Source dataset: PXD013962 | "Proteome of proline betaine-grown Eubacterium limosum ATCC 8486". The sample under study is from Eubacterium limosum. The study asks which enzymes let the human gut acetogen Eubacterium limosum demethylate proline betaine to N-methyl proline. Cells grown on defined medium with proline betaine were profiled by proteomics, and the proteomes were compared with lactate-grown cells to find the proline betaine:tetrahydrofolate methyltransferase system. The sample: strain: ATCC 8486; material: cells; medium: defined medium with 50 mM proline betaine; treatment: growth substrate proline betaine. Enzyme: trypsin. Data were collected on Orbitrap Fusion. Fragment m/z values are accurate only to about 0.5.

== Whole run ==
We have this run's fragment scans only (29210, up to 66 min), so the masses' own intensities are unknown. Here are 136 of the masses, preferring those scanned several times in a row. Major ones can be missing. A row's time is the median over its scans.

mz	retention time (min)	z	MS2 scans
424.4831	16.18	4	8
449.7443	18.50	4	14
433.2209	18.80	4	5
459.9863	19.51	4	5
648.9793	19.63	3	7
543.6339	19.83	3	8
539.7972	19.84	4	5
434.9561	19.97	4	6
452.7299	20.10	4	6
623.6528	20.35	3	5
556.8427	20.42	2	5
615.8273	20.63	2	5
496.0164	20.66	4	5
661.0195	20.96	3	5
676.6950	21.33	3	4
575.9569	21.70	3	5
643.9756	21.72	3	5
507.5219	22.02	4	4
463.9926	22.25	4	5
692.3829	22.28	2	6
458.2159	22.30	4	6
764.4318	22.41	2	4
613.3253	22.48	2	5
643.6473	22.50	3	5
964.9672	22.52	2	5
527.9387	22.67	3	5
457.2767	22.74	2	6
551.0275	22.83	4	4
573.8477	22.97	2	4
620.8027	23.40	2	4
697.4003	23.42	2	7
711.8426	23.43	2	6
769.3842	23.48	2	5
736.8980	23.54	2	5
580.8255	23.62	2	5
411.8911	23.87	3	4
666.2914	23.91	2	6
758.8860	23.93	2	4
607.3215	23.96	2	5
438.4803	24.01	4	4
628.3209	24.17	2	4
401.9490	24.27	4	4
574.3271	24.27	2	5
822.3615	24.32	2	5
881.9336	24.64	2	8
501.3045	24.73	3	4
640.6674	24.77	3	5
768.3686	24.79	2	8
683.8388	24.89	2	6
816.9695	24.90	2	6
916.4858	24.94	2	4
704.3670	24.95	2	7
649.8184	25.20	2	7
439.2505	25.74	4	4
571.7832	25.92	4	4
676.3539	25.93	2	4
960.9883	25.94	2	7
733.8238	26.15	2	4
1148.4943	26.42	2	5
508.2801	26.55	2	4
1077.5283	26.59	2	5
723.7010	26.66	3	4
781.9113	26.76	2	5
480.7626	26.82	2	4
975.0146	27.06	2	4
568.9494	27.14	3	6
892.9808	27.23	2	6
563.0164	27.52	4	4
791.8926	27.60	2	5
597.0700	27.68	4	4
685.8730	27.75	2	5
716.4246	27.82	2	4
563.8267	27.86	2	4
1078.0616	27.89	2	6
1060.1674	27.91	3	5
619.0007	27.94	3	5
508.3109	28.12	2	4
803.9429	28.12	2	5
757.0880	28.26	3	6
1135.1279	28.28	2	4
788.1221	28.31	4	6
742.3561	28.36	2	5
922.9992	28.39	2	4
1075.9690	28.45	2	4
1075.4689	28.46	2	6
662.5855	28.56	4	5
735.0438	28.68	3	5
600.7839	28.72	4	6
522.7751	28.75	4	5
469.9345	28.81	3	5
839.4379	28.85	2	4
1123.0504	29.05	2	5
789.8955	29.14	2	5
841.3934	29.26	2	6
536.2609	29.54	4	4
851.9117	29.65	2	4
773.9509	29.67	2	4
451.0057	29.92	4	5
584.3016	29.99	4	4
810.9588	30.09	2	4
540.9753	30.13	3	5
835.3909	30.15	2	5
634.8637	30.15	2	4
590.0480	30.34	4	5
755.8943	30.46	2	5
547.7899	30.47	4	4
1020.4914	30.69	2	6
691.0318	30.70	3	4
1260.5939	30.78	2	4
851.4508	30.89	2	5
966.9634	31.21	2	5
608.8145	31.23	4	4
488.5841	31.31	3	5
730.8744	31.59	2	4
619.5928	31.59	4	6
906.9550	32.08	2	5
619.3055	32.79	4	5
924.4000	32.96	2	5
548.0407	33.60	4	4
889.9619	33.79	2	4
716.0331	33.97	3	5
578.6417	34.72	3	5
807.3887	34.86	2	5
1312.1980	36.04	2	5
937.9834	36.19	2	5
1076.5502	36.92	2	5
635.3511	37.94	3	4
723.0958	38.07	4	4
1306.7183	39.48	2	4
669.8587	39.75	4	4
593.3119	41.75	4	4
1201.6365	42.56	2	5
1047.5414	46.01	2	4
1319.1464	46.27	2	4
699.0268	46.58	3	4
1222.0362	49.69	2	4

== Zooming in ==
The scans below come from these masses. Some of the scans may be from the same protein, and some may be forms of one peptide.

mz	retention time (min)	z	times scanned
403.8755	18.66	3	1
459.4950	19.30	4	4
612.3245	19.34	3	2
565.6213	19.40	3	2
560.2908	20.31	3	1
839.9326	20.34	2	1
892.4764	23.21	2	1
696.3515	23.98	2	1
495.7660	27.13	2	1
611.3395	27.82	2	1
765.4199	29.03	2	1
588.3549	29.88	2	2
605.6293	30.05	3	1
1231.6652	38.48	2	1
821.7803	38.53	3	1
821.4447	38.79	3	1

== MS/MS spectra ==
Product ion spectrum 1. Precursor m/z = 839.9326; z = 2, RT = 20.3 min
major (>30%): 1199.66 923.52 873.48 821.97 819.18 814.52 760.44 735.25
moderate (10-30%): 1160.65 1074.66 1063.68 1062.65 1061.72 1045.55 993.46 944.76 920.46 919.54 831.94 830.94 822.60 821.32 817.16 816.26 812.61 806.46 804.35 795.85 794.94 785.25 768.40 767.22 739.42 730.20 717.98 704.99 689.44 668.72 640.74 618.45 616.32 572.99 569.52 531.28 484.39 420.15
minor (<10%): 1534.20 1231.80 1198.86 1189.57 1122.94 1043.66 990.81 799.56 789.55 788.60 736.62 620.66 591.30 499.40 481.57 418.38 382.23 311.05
Peak labels: [(420.15, "y4"), (735.25, "y7 +ESV"), (806.46, "y8 +A"), (919.54, "y9 +L"), (990.81, "y10 +A"), (1061.72, "y11 +A"), (531.28, "y11 2+"), (1198.86, "y12 +H"), (668.72, "y13 2+ +H"), (717.98, "y14 2+ +V"), (481.57, "b4"), (618.45, "b5 +H"), (689.44, "b6 +A"), (760.44, "b7 +A"), (873.48, "b8 +L"), (944.76, "b9 +A"), (1160.65, "b11 +ES"), (788.60, "y8-H2O"), (1043.66, "y11-H2O"), (1231.80, "a12"), (830.94, "parent-H2O 2+"), (920.46, "y9 isotope"), (1062.65, "y11 isotope")]
Possible identities: {"MLVHHAALAESVGTDK": "99%"}
Protein: Ribonuclease J (rnj, A0ABT5UKA3)

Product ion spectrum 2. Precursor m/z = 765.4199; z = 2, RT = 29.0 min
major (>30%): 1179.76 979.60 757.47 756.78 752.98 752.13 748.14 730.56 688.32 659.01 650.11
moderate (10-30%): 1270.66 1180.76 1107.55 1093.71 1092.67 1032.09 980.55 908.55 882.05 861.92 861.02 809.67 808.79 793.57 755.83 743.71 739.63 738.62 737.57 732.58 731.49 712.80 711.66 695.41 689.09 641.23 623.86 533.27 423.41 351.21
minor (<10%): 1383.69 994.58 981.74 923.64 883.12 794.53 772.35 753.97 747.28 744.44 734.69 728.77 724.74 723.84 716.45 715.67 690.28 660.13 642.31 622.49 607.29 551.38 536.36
Peak labels: [(423.41, "y3 +YIK"), (536.36, "y4 +L"), (793.57, "y7 +SVA"), (908.55, "y8 +D"), (979.60, "y9 +A"), (1092.67, "y10 +I"), (1179.76, "y11 +S"), (659.01, "y12 2+ +H"), (351.21, "b3 +VNH"), (551.38, "b5 +SI"), (622.49, "b6 +A"), (737.57, "b7 +D"), (923.64, "b9 +SV"), (994.58, "b10 +A"), (1107.55, "b11 +L"), (1270.66, "b12 +Y"), (1383.69, "b13 +I"), (650.11, "y12-H2O 2+"), (533.27, "b5-H2O"), (756.78, "parent-H2O 2+"), (794.53, "y7 isotope"), (980.55, "y9 isotope"), (1093.71, "y10 isotope"), (1180.76, "y11 isotope")]
Possible identities: {"VNHSIADSVALYIK": "99%"}
Protein: Ribonuclease J (rnj, A0ABT5UKA3)

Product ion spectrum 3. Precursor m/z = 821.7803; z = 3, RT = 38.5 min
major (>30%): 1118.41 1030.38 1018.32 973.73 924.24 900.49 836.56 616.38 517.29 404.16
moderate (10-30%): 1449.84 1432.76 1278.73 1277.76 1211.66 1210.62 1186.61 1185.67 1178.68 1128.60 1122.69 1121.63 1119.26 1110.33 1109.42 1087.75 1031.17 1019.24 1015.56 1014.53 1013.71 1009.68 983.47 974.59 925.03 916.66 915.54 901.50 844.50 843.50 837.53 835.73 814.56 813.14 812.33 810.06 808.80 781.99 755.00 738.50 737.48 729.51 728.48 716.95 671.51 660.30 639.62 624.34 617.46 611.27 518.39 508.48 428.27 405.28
Peak labels: [(404.16, "y3 +NDR"), (517.29, "y4 +L"), (616.38, "y5 +V"), (729.51, "y6 +I"), (843.50, "y7 +N"), (900.49, "y8 +G"), (1013.71, "y9 +I"), (1128.60, "y10 +D"), (1185.67, "y11 +G"), (671.51, "y13 2+ +GV"), (1018.32, "y20 2+"), (1118.41, "y22 2+ +AE"), (428.27, "b4"), (624.34, "b6 +PV"), (737.48, "b7 +L"), (836.56, "b8 +V"), (1121.63, "b11 +DGL"), (1178.68, "b12 +G"), (1277.76, "b13 +V"), (639.62, "b13 2+"), (1449.84, "b15 +GD"), (781.99, "b16 2+ +I"), (924.24, "b19 2+ +GNI"), (973.73, "b20 2+ +V"), (1030.38, "b21 2+ +L"), (405.28, "y3 isotope"), (518.39, "y4 isotope"), (617.46, "y5 isotope"), (837.53, "b8 isotope"), (844.50, "y7 isotope"), (901.50, "y8 isotope"), (1122.69, "b11 isotope"), (1186.61, "y11 isotope")]
Possible identities: {"VQAEPVLVDGLGVGDIGNIVLNDR picked at isotope +1": "99%"}
Protein: Ribonuclease J (rnj, A0ABT5UKA3)

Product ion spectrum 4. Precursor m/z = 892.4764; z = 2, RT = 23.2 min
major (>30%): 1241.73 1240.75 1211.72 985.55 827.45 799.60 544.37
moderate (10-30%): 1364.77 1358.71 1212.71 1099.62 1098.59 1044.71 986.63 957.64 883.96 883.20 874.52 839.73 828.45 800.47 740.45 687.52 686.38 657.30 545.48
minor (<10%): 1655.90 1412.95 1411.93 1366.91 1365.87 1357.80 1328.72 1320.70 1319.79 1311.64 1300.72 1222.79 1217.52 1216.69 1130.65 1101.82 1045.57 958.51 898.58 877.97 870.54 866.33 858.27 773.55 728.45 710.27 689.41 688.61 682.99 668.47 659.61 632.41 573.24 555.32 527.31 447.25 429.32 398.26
Peak labels: [(447.25, "y4"), (544.37, "y5 +P"), (740.45, "y7 +PV"), (827.45, "y8 +S"), (898.58, "y9 +A"), (985.55, "y10 +S"), (1098.59, "y11 +I"), (1211.72, "y12 +I"), (1411.93, "y14 +TV"), (1655.90, "y16 +ED"), (573.24, "b5"), (686.38, "b6 +I"), (799.60, "b7 +I"), (957.64, "b9 +SA"), (1044.71, "b10 +S"), (1240.75, "b12 +PV"), (429.32, "y4-H2O"), (527.31, "y5-NH3"), (555.32, "b5-H2O"), (668.47, "b6-H2O"), (1222.79, "b12-H2O"), (1319.79, "b13-H2O"), (1366.91, "a14"), (545.48, "y5 isotope"), (800.47, "b7 isotope"), (828.45, "y8 isotope"), (958.51, "b9 isotope"), (986.63, "y10 isotope"), (1045.57, "b10 isotope"), (1099.62, "y11 isotope"), (1212.71, "y12 isotope"), (1241.73, "b12 isotope"), (1412.95, "y14 isotope")]
Possible identities: {"KEDTVIISASPVPGNEK": "99%"}
Protein: Ribonuclease J (rnj, A0ABT5UKA3)

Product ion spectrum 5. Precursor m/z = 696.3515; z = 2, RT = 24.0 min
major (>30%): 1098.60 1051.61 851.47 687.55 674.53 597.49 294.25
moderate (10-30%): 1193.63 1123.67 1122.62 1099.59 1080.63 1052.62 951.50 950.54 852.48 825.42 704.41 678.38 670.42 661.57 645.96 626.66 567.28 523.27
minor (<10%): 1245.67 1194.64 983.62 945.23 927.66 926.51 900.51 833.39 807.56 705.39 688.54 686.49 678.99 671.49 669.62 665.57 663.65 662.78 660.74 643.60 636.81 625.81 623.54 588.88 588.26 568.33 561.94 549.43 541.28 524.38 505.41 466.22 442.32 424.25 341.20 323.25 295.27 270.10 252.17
Peak labels: [(294.25, "y2 +FK"), (466.22, "y4 +GD"), (567.28, "y5 +T"), (704.41, "y6 +H"), (851.47, "y7 +F"), (950.54, "y8 +V"), (1051.61, "y9 +T"), (1122.62, "y10 +A"), (561.94, "y10 2+"), (1193.63, "y11 +A"), (597.49, "y11 2+"), (645.96, "y12 2+ +P"), (270.10, "b3 +TPA"), (341.20, "b4 +A"), (442.32, "b5 +T"), (541.28, "b6 +V"), (825.42, "b8 +FH"), (926.51, "b9 +T"), (983.62, "b10 +G"), (1098.60, "b11 +D"), (1245.67, "b12 +F"), (686.49, "y6-H2O"), (833.39, "y7-H2O"), (252.17, "b3-H2O"), (323.25, "b4-H2O"), (424.25, "b5-H2O"), (523.27, "b6-H2O"), (670.42, "b7-H2O"), (807.56, "b8-H2O"), (1080.63, "b11-H2O"), (687.55, "parent-H2O 2+"), (568.33, "y5 isotope"), (671.49, "b7-H2O isotope"), (705.39, "y6 isotope"), (852.48, "y7 isotope"), (927.66, "b9 isotope"), (951.50, "y8 isotope"), (1052.62, "y9 isotope"), (1099.59, "b11 isotope"), (1123.67, "y10 isotope"), (1194.64, "y11 isotope")]
Possible identities: {"TPAATVFHTGDFK": "99%"}
Protein: Ribonuclease J (rnj, A0ABT5UKA3)

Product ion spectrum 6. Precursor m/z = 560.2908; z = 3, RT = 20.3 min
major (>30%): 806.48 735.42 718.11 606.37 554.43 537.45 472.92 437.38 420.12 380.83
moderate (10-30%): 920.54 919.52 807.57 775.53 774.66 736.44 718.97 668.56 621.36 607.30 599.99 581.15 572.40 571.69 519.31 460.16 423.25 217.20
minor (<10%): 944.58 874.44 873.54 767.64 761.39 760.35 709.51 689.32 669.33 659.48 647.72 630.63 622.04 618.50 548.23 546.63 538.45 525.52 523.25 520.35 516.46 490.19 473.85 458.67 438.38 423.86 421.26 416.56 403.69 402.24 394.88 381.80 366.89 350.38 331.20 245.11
Same neutral mass as scan 1, at another charge and at about the same time. Shared peaks include that scan's b8, b9, y4, y7, y8, y9, y13 2+ and y14 2+.
Peak labels: [(420.12, "y4"), (519.31, "y5 +V"), (606.37, "y6 +S"), (735.42, "y7 +E"), (806.48, "y8 +A"), (403.69, "y8 2+"), (919.52, "y9 +L"), (460.16, "y9 2+"), (599.99, "y12 2+ +HAA"), (668.56, "y13 2+ +H"), (718.11, "y14 2+ +V"), (774.66, "y15 2+ +L"), (618.50, "b5"), (689.32, "b6 +A"), (760.35, "b7 +A"), (380.83, "b7 2+"), (873.54, "b8 +L"), (437.38, "b8 2+"), (944.58, "b9 +A"), (472.92, "b9 2+"), (537.45, "b10 2+ +E"), (581.15, "b11 2+ +S"), (402.24, "y4-H2O"), (621.36, "b12-H2O 2+"), (217.20, "a2"), (554.43, "parent-H2O 3+"), (421.26, "y4 isotope"), (520.35, "y5 isotope"), (607.30, "y6 isotope"), (736.44, "y7 isotope"), (807.57, "y8 isotope"), (920.54, "y9 isotope")]
Possible identities: {"MLVHHAALAESVGTDK": "99%"}
Protein: Ribonuclease J (rnj, A0ABT5UKA3)

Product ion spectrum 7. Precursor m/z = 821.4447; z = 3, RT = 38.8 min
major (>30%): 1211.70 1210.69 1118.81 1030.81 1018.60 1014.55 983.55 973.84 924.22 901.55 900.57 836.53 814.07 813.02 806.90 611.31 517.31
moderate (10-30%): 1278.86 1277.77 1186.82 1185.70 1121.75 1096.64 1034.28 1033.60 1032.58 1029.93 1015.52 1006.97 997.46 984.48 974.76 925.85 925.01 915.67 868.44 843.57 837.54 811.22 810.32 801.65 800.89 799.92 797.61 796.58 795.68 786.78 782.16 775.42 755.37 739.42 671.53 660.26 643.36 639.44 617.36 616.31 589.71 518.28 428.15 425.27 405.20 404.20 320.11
Peak labels: [(404.20, "y3 +NDR"), (517.31, "y4 +L"), (616.31, "y5 +V"), (843.57, "y7 +NI"), (900.57, "y8 +G"), (1185.70, "y11 +GDI"), (671.53, "y13 2+ +GV"), (428.15, "b4"), (836.53, "b8"), (1121.75, "b11 +DGL"), (1277.77, "b13 +GV"), (639.44, "b13 2+"), (782.16, "b16 2+ +GDI"), (924.22, "b19 2+ +GNI"), (973.84, "b20 2+ +V"), (801.65, "b17-H2O 2+"), (518.28, "y4 isotope"), (837.54, "b8 isotope"), (1186.82, "y11 isotope"), (1278.86, "b13 isotope")]
Possible identities: {"VQAEPVLVDGLGVGDIGNIVLNDR": "90%"}
Protein: Ribonuclease J (rnj, A0ABT5UKA3)

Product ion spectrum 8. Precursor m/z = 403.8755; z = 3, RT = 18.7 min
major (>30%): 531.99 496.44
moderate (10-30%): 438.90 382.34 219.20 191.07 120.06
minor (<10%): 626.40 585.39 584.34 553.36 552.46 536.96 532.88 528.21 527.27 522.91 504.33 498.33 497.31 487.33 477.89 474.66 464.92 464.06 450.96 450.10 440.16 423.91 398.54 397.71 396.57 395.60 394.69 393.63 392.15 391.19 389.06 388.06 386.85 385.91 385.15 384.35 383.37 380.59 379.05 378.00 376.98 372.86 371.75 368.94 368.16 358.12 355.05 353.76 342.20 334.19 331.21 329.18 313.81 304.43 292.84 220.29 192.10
Peak labels: [(440.16, "y4"), (527.27, "y5 +S"), (626.40, "y6 +V"), (313.81, "y6 2+"), (382.34, "y7 2+ +H"), (438.90, "y8 2+ +I"), (496.44, "y9 2+ +D"), (531.99, "y10 2+ +A"), (219.20, "b2 +FA"), (334.19, "b3 +D"), (584.34, "b5 +IH"), (342.20, "b6 2+ +V"), (385.91, "b7 2+ +S"), (191.07, "a2"), (120.06, "imm. F"), (528.21, "y5 isotope"), (585.39, "b5 isotope")]
Possible identities: {"FADIHVSGHAR": "99%"}
Protein: Ribonuclease J (rnj, A0ABT5UKA3)

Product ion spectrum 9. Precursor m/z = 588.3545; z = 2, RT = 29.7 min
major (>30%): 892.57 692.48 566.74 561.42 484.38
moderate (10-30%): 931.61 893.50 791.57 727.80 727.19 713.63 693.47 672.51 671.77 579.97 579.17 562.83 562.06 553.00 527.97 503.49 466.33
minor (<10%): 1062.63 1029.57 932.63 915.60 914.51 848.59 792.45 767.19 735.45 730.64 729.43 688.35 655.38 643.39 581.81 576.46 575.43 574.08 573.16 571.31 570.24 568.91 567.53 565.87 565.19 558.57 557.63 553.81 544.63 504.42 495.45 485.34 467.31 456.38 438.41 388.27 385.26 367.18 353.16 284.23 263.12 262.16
Peak labels: [(692.48, "y6"), (791.57, "y7 +V"), (892.57, "y8 +T"), (503.49, "y9 2+ +I"), (1062.63, "y10 +G"), (284.23, "b3 +LGI"), (385.26, "b4 +T"), (484.38, "b5 +V"), (1029.57, "b10"), (367.18, "b4-H2O"), (466.33, "b5-H2O"), (579.17, "parent-H2O 2+"), (467.31, "b5-H2O isotope"), (485.34, "b5 isotope"), (693.47, "y6 isotope"), (792.45, "y7 isotope"), (893.50, "y8 isotope")]
Possible identities: {"LGITVPIYATK": "99%"}
Protein: Ribonuclease J (rnj, A0ABT5UKA3)

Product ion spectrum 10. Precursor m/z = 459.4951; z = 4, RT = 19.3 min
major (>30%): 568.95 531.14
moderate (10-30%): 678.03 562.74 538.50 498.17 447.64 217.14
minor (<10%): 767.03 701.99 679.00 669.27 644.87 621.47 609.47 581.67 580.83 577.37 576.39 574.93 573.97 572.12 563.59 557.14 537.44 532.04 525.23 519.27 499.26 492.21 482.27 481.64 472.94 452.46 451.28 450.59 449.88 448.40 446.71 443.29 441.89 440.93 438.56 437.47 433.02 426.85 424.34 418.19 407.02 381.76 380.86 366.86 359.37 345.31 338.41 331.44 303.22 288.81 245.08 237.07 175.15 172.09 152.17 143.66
Relative to scan 6, this peptide measures about 156.10 Da heavier. Recurring here: scan 6's b10 2+ and b11 2+. Moved by the same mass, divided by the ion's charge: that scan's y4 to 576.39 (y5 here), y9 2+ to 538.50 (y10 2+ here), y12 2+ to 678.03 (y13 2+ here).
Peak labels: [(303.22, "y2 +KR"), (519.27, "y4 +TD"), (576.39, "y5 +G"), (538.50, "y10 2+"), (573.97, "y11 2+ +A"), (609.47, "y12 2+ +A"), (678.03, "y13 2+ +H"), (498.17, "y14 3+ +H"), (531.14, "y15 3+ +V"), (568.95, "y16 3+ +L"), (245.08, "b2 +ML"), (537.44, "b10 2+"), (580.83, "b11 2+ +S"), (767.03, "b15 2+"), (572.12, "b11-H2O 2+"), (217.14, "a2"), (437.47, "b8 2+ or y8-H2O 2+"), (577.37, "y5 isotope")]
Possible identities: {"MLVHHAALAESVGTDKR": "99%"}
Protein: Ribonuclease J (rnj, A0ABT5UKA3)

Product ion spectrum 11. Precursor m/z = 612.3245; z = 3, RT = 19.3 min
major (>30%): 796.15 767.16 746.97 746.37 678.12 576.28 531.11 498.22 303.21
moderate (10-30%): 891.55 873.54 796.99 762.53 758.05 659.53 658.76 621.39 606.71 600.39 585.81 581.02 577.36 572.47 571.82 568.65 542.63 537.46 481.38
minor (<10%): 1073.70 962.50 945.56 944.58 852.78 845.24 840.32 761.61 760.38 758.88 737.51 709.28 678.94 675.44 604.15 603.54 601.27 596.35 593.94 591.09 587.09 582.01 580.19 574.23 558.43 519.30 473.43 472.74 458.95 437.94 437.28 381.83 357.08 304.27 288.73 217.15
The same neutral mass as scan 10, at another charge and at about the same time. Recurring here: that scan's b11 2+, b15 2+, y2, y4, y5, y13 2+, y14 3+ and y15 3+.
Peak labels: [(303.21, "y2 +KR"), (519.30, "y4 +TD"), (576.28, "y5 +G"), (288.73, "y5 2+"), (675.44, "y6 +V"), (762.53, "y7 +S"), (381.83, "y7 2+"), (891.55, "y8 +E"), (962.50, "y9 +A"), (678.12, "y13 2+"), (746.37, "y14 2+ +H"), (498.22, "y14 3+"), (796.15, "y15 2+ +V"), (531.11, "y15 3+"), (852.78, "y16 2+ +L"), (481.38, "b4"), (760.38, "b7 +HAA"), (873.54, "b8 +L"), (944.58, "b9 +A"), (1073.70, "b10 +E"), (537.46, "b10 2+"), (581.02, "b11 2+ +S"), (658.76, "b13 2+ +VG"), (767.16, "b15 2+ +TD"), (558.43, "y5-H2O"), (737.51, "y14-H2O 2+"), (571.82, "b11-H2O 2+"), (621.39, "b12-H2O 2+"), (758.05, "b15-H2O 2+"), (217.15, "a2"), (437.28, "b8 2+ or y8-H2O 2+"), (472.74, "b9 2+ or y9-H2O 2+"), (600.39, "b5-H2O or y12-H2O 2+"), (606.71, "parent-H2O 3+"), (577.36, "y5 isotope")]
Possible identities: {"MLVHHAALAESVGTDKR": "99%"}
Protein: Ribonuclease J (rnj, A0ABT5UKA3)

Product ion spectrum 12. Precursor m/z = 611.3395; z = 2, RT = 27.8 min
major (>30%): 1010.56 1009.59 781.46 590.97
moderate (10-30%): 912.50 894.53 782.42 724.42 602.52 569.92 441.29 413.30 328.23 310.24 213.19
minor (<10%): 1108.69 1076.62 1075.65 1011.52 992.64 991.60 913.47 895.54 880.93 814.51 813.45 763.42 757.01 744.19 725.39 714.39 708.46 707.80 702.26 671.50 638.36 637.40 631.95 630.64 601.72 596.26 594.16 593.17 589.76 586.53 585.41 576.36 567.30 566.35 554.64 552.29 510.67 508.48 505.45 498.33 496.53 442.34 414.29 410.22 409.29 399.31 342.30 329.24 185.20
Peak labels: [(409.29, "y3 +VYK"), (508.48, "y4 +V"), (637.40, "y5 +E"), (724.42, "y6 +S"), (781.46, "y7 +G"), (894.53, "y8 +L"), (1009.59, "y9 +D"), (505.45, "y9 2+"), (213.19, "b2 +LV"), (328.23, "b3 +D"), (441.29, "b4 +L"), (498.33, "b5 +G"), (585.41, "b6 +S"), (714.39, "b7 +E"), (813.45, "b8 +V"), (912.50, "b9 +V"), (1075.65, "b10 +Y"), (763.42, "y7-H2O"), (991.60, "y9-H2O"), (185.20, "a2"), (413.30, "a4"), (310.24, "y2 or b3-H2O"), (602.52, "parent-H2O 2+"), (410.22, "y3 isotope"), (442.34, "b4 isotope"), (586.53, "b6 isotope"), (638.36, "y5 isotope"), (725.39, "y6 isotope"), (782.42, "y7 isotope"), (814.51, "b8 isotope"), (895.54, "y8 isotope"), (913.47, "b9 isotope"), (992.64, "y9-H2O isotope"), (1010.56, "y9 isotope"), (1076.62, "b10 isotope")]
Possible identities: {"LVDLGSEVVYK": "99%"}
Protein: Ribonuclease J (rnj, A0ABT5UKA3)

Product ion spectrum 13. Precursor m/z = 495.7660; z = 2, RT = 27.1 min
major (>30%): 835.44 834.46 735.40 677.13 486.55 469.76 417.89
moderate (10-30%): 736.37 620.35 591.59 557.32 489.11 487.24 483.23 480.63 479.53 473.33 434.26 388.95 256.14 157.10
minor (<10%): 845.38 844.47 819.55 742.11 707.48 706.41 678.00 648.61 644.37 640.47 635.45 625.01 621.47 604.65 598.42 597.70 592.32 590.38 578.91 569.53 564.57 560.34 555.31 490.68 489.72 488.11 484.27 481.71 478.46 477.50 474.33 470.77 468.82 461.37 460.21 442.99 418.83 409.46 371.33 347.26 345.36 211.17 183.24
Peak labels: [(347.26, "y3 +SIK"), (434.26, "y4 +S"), (620.35, "y5 +W"), (735.40, "y6 +D"), (834.46, "y7 +V"), (417.89, "y7 2+"), (157.10, "b2 +GV"), (256.14, "b3 +V"), (371.33, "b4 +D"), (557.32, "b5 +W"), (644.37, "b6 +S"), (844.47, "b8 +SI"), (486.55, "parent-H2O 2+"), (621.47, "y5 isotope"), (736.37, "y6 isotope"), (835.44, "y7 isotope"), (845.38, "b8 isotope")]
Possible identities: {"GVVDWSSIK": "99%"}
Protein: Ribonuclease J (rnj, A0ABT5UKA3)

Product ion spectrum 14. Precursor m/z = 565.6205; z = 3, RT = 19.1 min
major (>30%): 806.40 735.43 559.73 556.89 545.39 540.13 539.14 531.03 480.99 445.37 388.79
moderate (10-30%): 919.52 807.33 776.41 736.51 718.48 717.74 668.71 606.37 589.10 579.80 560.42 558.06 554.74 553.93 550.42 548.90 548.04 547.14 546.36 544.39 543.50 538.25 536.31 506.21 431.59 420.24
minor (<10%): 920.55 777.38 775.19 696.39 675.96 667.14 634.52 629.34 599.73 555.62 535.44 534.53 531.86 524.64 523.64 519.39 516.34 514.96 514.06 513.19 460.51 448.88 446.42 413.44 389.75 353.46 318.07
Against scan 1, this peptide measures about 15.99 Da heavier. Shared peaks include scan 1's y4, y7, y8, y9, y11 2+ and y13 2+. Shifted by that mass: scan 1's b7 to 776.41.
Peak labels: [(420.24, "y4"), (519.39, "y5 +V"), (606.37, "y6 +S"), (735.43, "y7 +E"), (806.40, "y8 +A"), (919.52, "y9 +L"), (460.51, "y9 2+"), (531.03, "y11 2+ +AA"), (599.73, "y12 2+ +H"), (668.71, "y13 2+ +H"), (776.41, "b7"), (388.79, "b7 2+"), (445.37, "b8 2+ +L"), (480.99, "b9 2+ +A"), (545.39, "b10 2+ +E"), (589.10, "b11 2+ +S"), (775.19, "b15 2+"), (536.31, "b10-H2O 2+"), (579.80, "b11-H2O 2+"), (629.34, "b12-H2O 2+"), (559.73, "parent-H2O 3+"), (736.51, "y7 isotope"), (777.38, "b7 isotope"), (807.33, "y8 isotope")]
Possible identities: {"M(ox)LVHHAALAESVGTDK": "99%"}
Protein: Ribonuclease J (rnj, A0ABT5UKA3)

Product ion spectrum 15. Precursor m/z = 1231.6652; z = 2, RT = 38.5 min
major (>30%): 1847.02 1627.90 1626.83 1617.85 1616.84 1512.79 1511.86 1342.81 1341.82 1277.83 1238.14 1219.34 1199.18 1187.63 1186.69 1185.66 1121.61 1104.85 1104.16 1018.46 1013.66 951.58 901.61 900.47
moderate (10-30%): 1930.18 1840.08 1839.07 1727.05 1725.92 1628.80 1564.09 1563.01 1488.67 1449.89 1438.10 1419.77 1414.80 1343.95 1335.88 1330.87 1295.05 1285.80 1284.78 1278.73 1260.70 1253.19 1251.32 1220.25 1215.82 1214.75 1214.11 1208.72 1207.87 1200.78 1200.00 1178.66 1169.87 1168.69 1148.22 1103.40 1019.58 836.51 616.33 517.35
Same neutral mass as scan 7, at another charge and at about the same time. Shared peaks include that scan's b8, b11, b13, y4, y5, y8 and y11.
Peak labels: [(517.35, "y4"), (616.33, "y5 +V"), (900.47, "y8 +GNI"), (1013.66, "y9 +I"), (1185.66, "y11 +GD"), (1284.78, "y12 +V"), (1341.82, "y13 +G"), (1511.86, "y15 +GL"), (1626.83, "y16 +D"), (1725.92, "y17 +V"), (1839.07, "y18 +L"), (1018.46, "y20 2+ +PV"), (836.51, "b8"), (951.58, "b9 +D"), (1121.61, "b11 +GL"), (1178.66, "b12 +G"), (1277.83, "b13 +V"), (1449.89, "b15 +GD"), (1563.01, "b16 +I"), (1847.02, "b19 +GNI"), (1168.69, "y11-NH3"), (1260.70, "b13-NH3"), (901.61, "y8 isotope"), (1186.69, "y11 isotope"), (1278.73, "b13 isotope"), (1512.79, "y15 isotope"), (1564.09, "b16 isotope"), (1627.90, "y16 isotope"), (1727.05, "y17 isotope"), (1840.08, "y18 isotope")]
Possible identities: {"VQAEPVLVDGLGVGDIGNIVLNDR": "99%"}
Protein: Ribonuclease J (rnj, A0ABT5UKA3)

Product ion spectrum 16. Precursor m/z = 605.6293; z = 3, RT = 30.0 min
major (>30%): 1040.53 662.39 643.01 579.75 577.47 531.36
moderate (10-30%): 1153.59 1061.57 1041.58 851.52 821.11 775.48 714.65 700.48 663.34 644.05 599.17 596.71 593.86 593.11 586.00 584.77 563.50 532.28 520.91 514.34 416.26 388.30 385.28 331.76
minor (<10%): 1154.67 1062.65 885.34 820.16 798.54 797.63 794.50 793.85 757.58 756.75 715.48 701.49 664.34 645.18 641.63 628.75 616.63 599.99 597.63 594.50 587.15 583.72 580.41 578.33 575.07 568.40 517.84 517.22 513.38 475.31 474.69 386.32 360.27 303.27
Peak labels: [(303.27, "y2 +QR"), (416.26, "y3 +L"), (531.36, "y4 +D"), (662.39, "y5 +M"), (331.76, "y5 2+"), (775.48, "y6 +I"), (388.30, "y6 2+"), (793.85, "y13 2+"), (851.52, "y14 2+ +D"), (1040.53, "b9"), (520.91, "b9 2+"), (1153.59, "b10 +I"), (577.47, "b10 2+"), (643.01, "b11 2+ +M"), (700.48, "b12 2+ +D"), (821.11, "b14 2+ +LQ"), (513.38, "y4-H2O"), (514.34, "y4-NH3"), (532.28, "y4 isotope"), (663.34, "y5 isotope"), (1041.58, "b9 isotope"), (1154.67, "b10 isotope")]
Possible identities: {"IDYHPIDGEIMDLQR": "99%"}
Protein: Ribonuclease J (rnj, A0ABT5UKA3)

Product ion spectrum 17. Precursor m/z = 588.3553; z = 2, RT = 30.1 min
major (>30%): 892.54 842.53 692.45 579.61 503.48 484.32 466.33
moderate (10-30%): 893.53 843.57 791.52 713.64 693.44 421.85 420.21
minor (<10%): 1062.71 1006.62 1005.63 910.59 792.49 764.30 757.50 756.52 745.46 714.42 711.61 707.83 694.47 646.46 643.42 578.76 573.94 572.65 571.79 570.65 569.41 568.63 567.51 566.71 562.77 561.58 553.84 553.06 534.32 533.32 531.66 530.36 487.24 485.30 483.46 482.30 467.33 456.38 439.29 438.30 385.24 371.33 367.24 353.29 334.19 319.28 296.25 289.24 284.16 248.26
Same precursor as scan 9 and at about the same time. The peaks in common include scan 9's b3, b4, b5, y6, y7, y8, y9 2+ and y10.
Peak labels: [(248.26, "y2 +TK"), (319.28, "y3 +A"), (482.30, "y4 +Y"), (692.45, "y6 +PI"), (791.52, "y7 +V"), (892.54, "y8 +T"), (1005.63, "y9 +I"), (503.48, "y9 2+"), (1062.71, "y10 +G"), (284.16, "b3 +LGI"), (385.24, "b4 +T"), (484.32, "b5 +V"), (694.47, "b7 +PI"), (367.24, "b4-H2O"), (466.33, "b5-H2O"), (910.59, "b9-H2O"), (456.38, "a5"), (579.61, "parent-H2O 2+"), (467.33, "b5-H2O isotope"), (485.30, "b5 isotope"), (693.44, "y6 isotope"), (792.49, "y7 isotope"), (893.53, "y8 isotope"), (1006.62, "y9 isotope")]
Possible identities: {"LGITVPIYATK": "99%"}
Protein: Ribonuclease J (rnj, A0ABT5UKA3)

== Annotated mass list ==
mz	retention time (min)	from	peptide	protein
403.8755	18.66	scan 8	FADIHVSGHAR	rnj
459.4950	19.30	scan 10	MLVHHAALAESVGTDKR	rnj
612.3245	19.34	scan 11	MLVHHAALAESVGTDKR	rnj
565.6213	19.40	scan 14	M(ox)LVHHAALAESVGTDK	rnj
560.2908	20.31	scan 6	MLVHHAALAESVGTDK	rnj
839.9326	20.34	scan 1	MLVHHAALAESVGTDK	rnj
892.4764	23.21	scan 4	KEDTVIISASPVPGNEK	rnj
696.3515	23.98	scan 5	TPAATVFHTGDFK	rnj
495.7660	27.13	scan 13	GVVDWSSIK	rnj
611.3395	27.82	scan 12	LVDLGSEVVYK	rnj
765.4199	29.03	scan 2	VNHSIADSVALYIK	rnj
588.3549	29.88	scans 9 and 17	LGITVPIYATK	rnj
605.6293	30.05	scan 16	IDYHPIDGEIMDLQR	rnj
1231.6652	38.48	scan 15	VQAEPVLVDGLGVGDIGNIVLNDR	rnj
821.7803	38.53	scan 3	VQAEPVLVDGLGVGDIGNIVLNDR picked at isotope +1	rnj
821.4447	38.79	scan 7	VQAEPVLVDGLGVGDIGNIVLNDR	rnj

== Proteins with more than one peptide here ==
- Scans 1, 2, 3, 4, 5, 6, 7, 8, 9, 10, 11, 12, 13, 14, 15, 16 and 17: 11 peptides of Ribonuclease J (rnj, A0ABT5UKA3). These scans cover residues 115-125, 167-208, 351-367, 376-386, 388-398, 423-439, 463-486 and 545-553 of its 581 residues.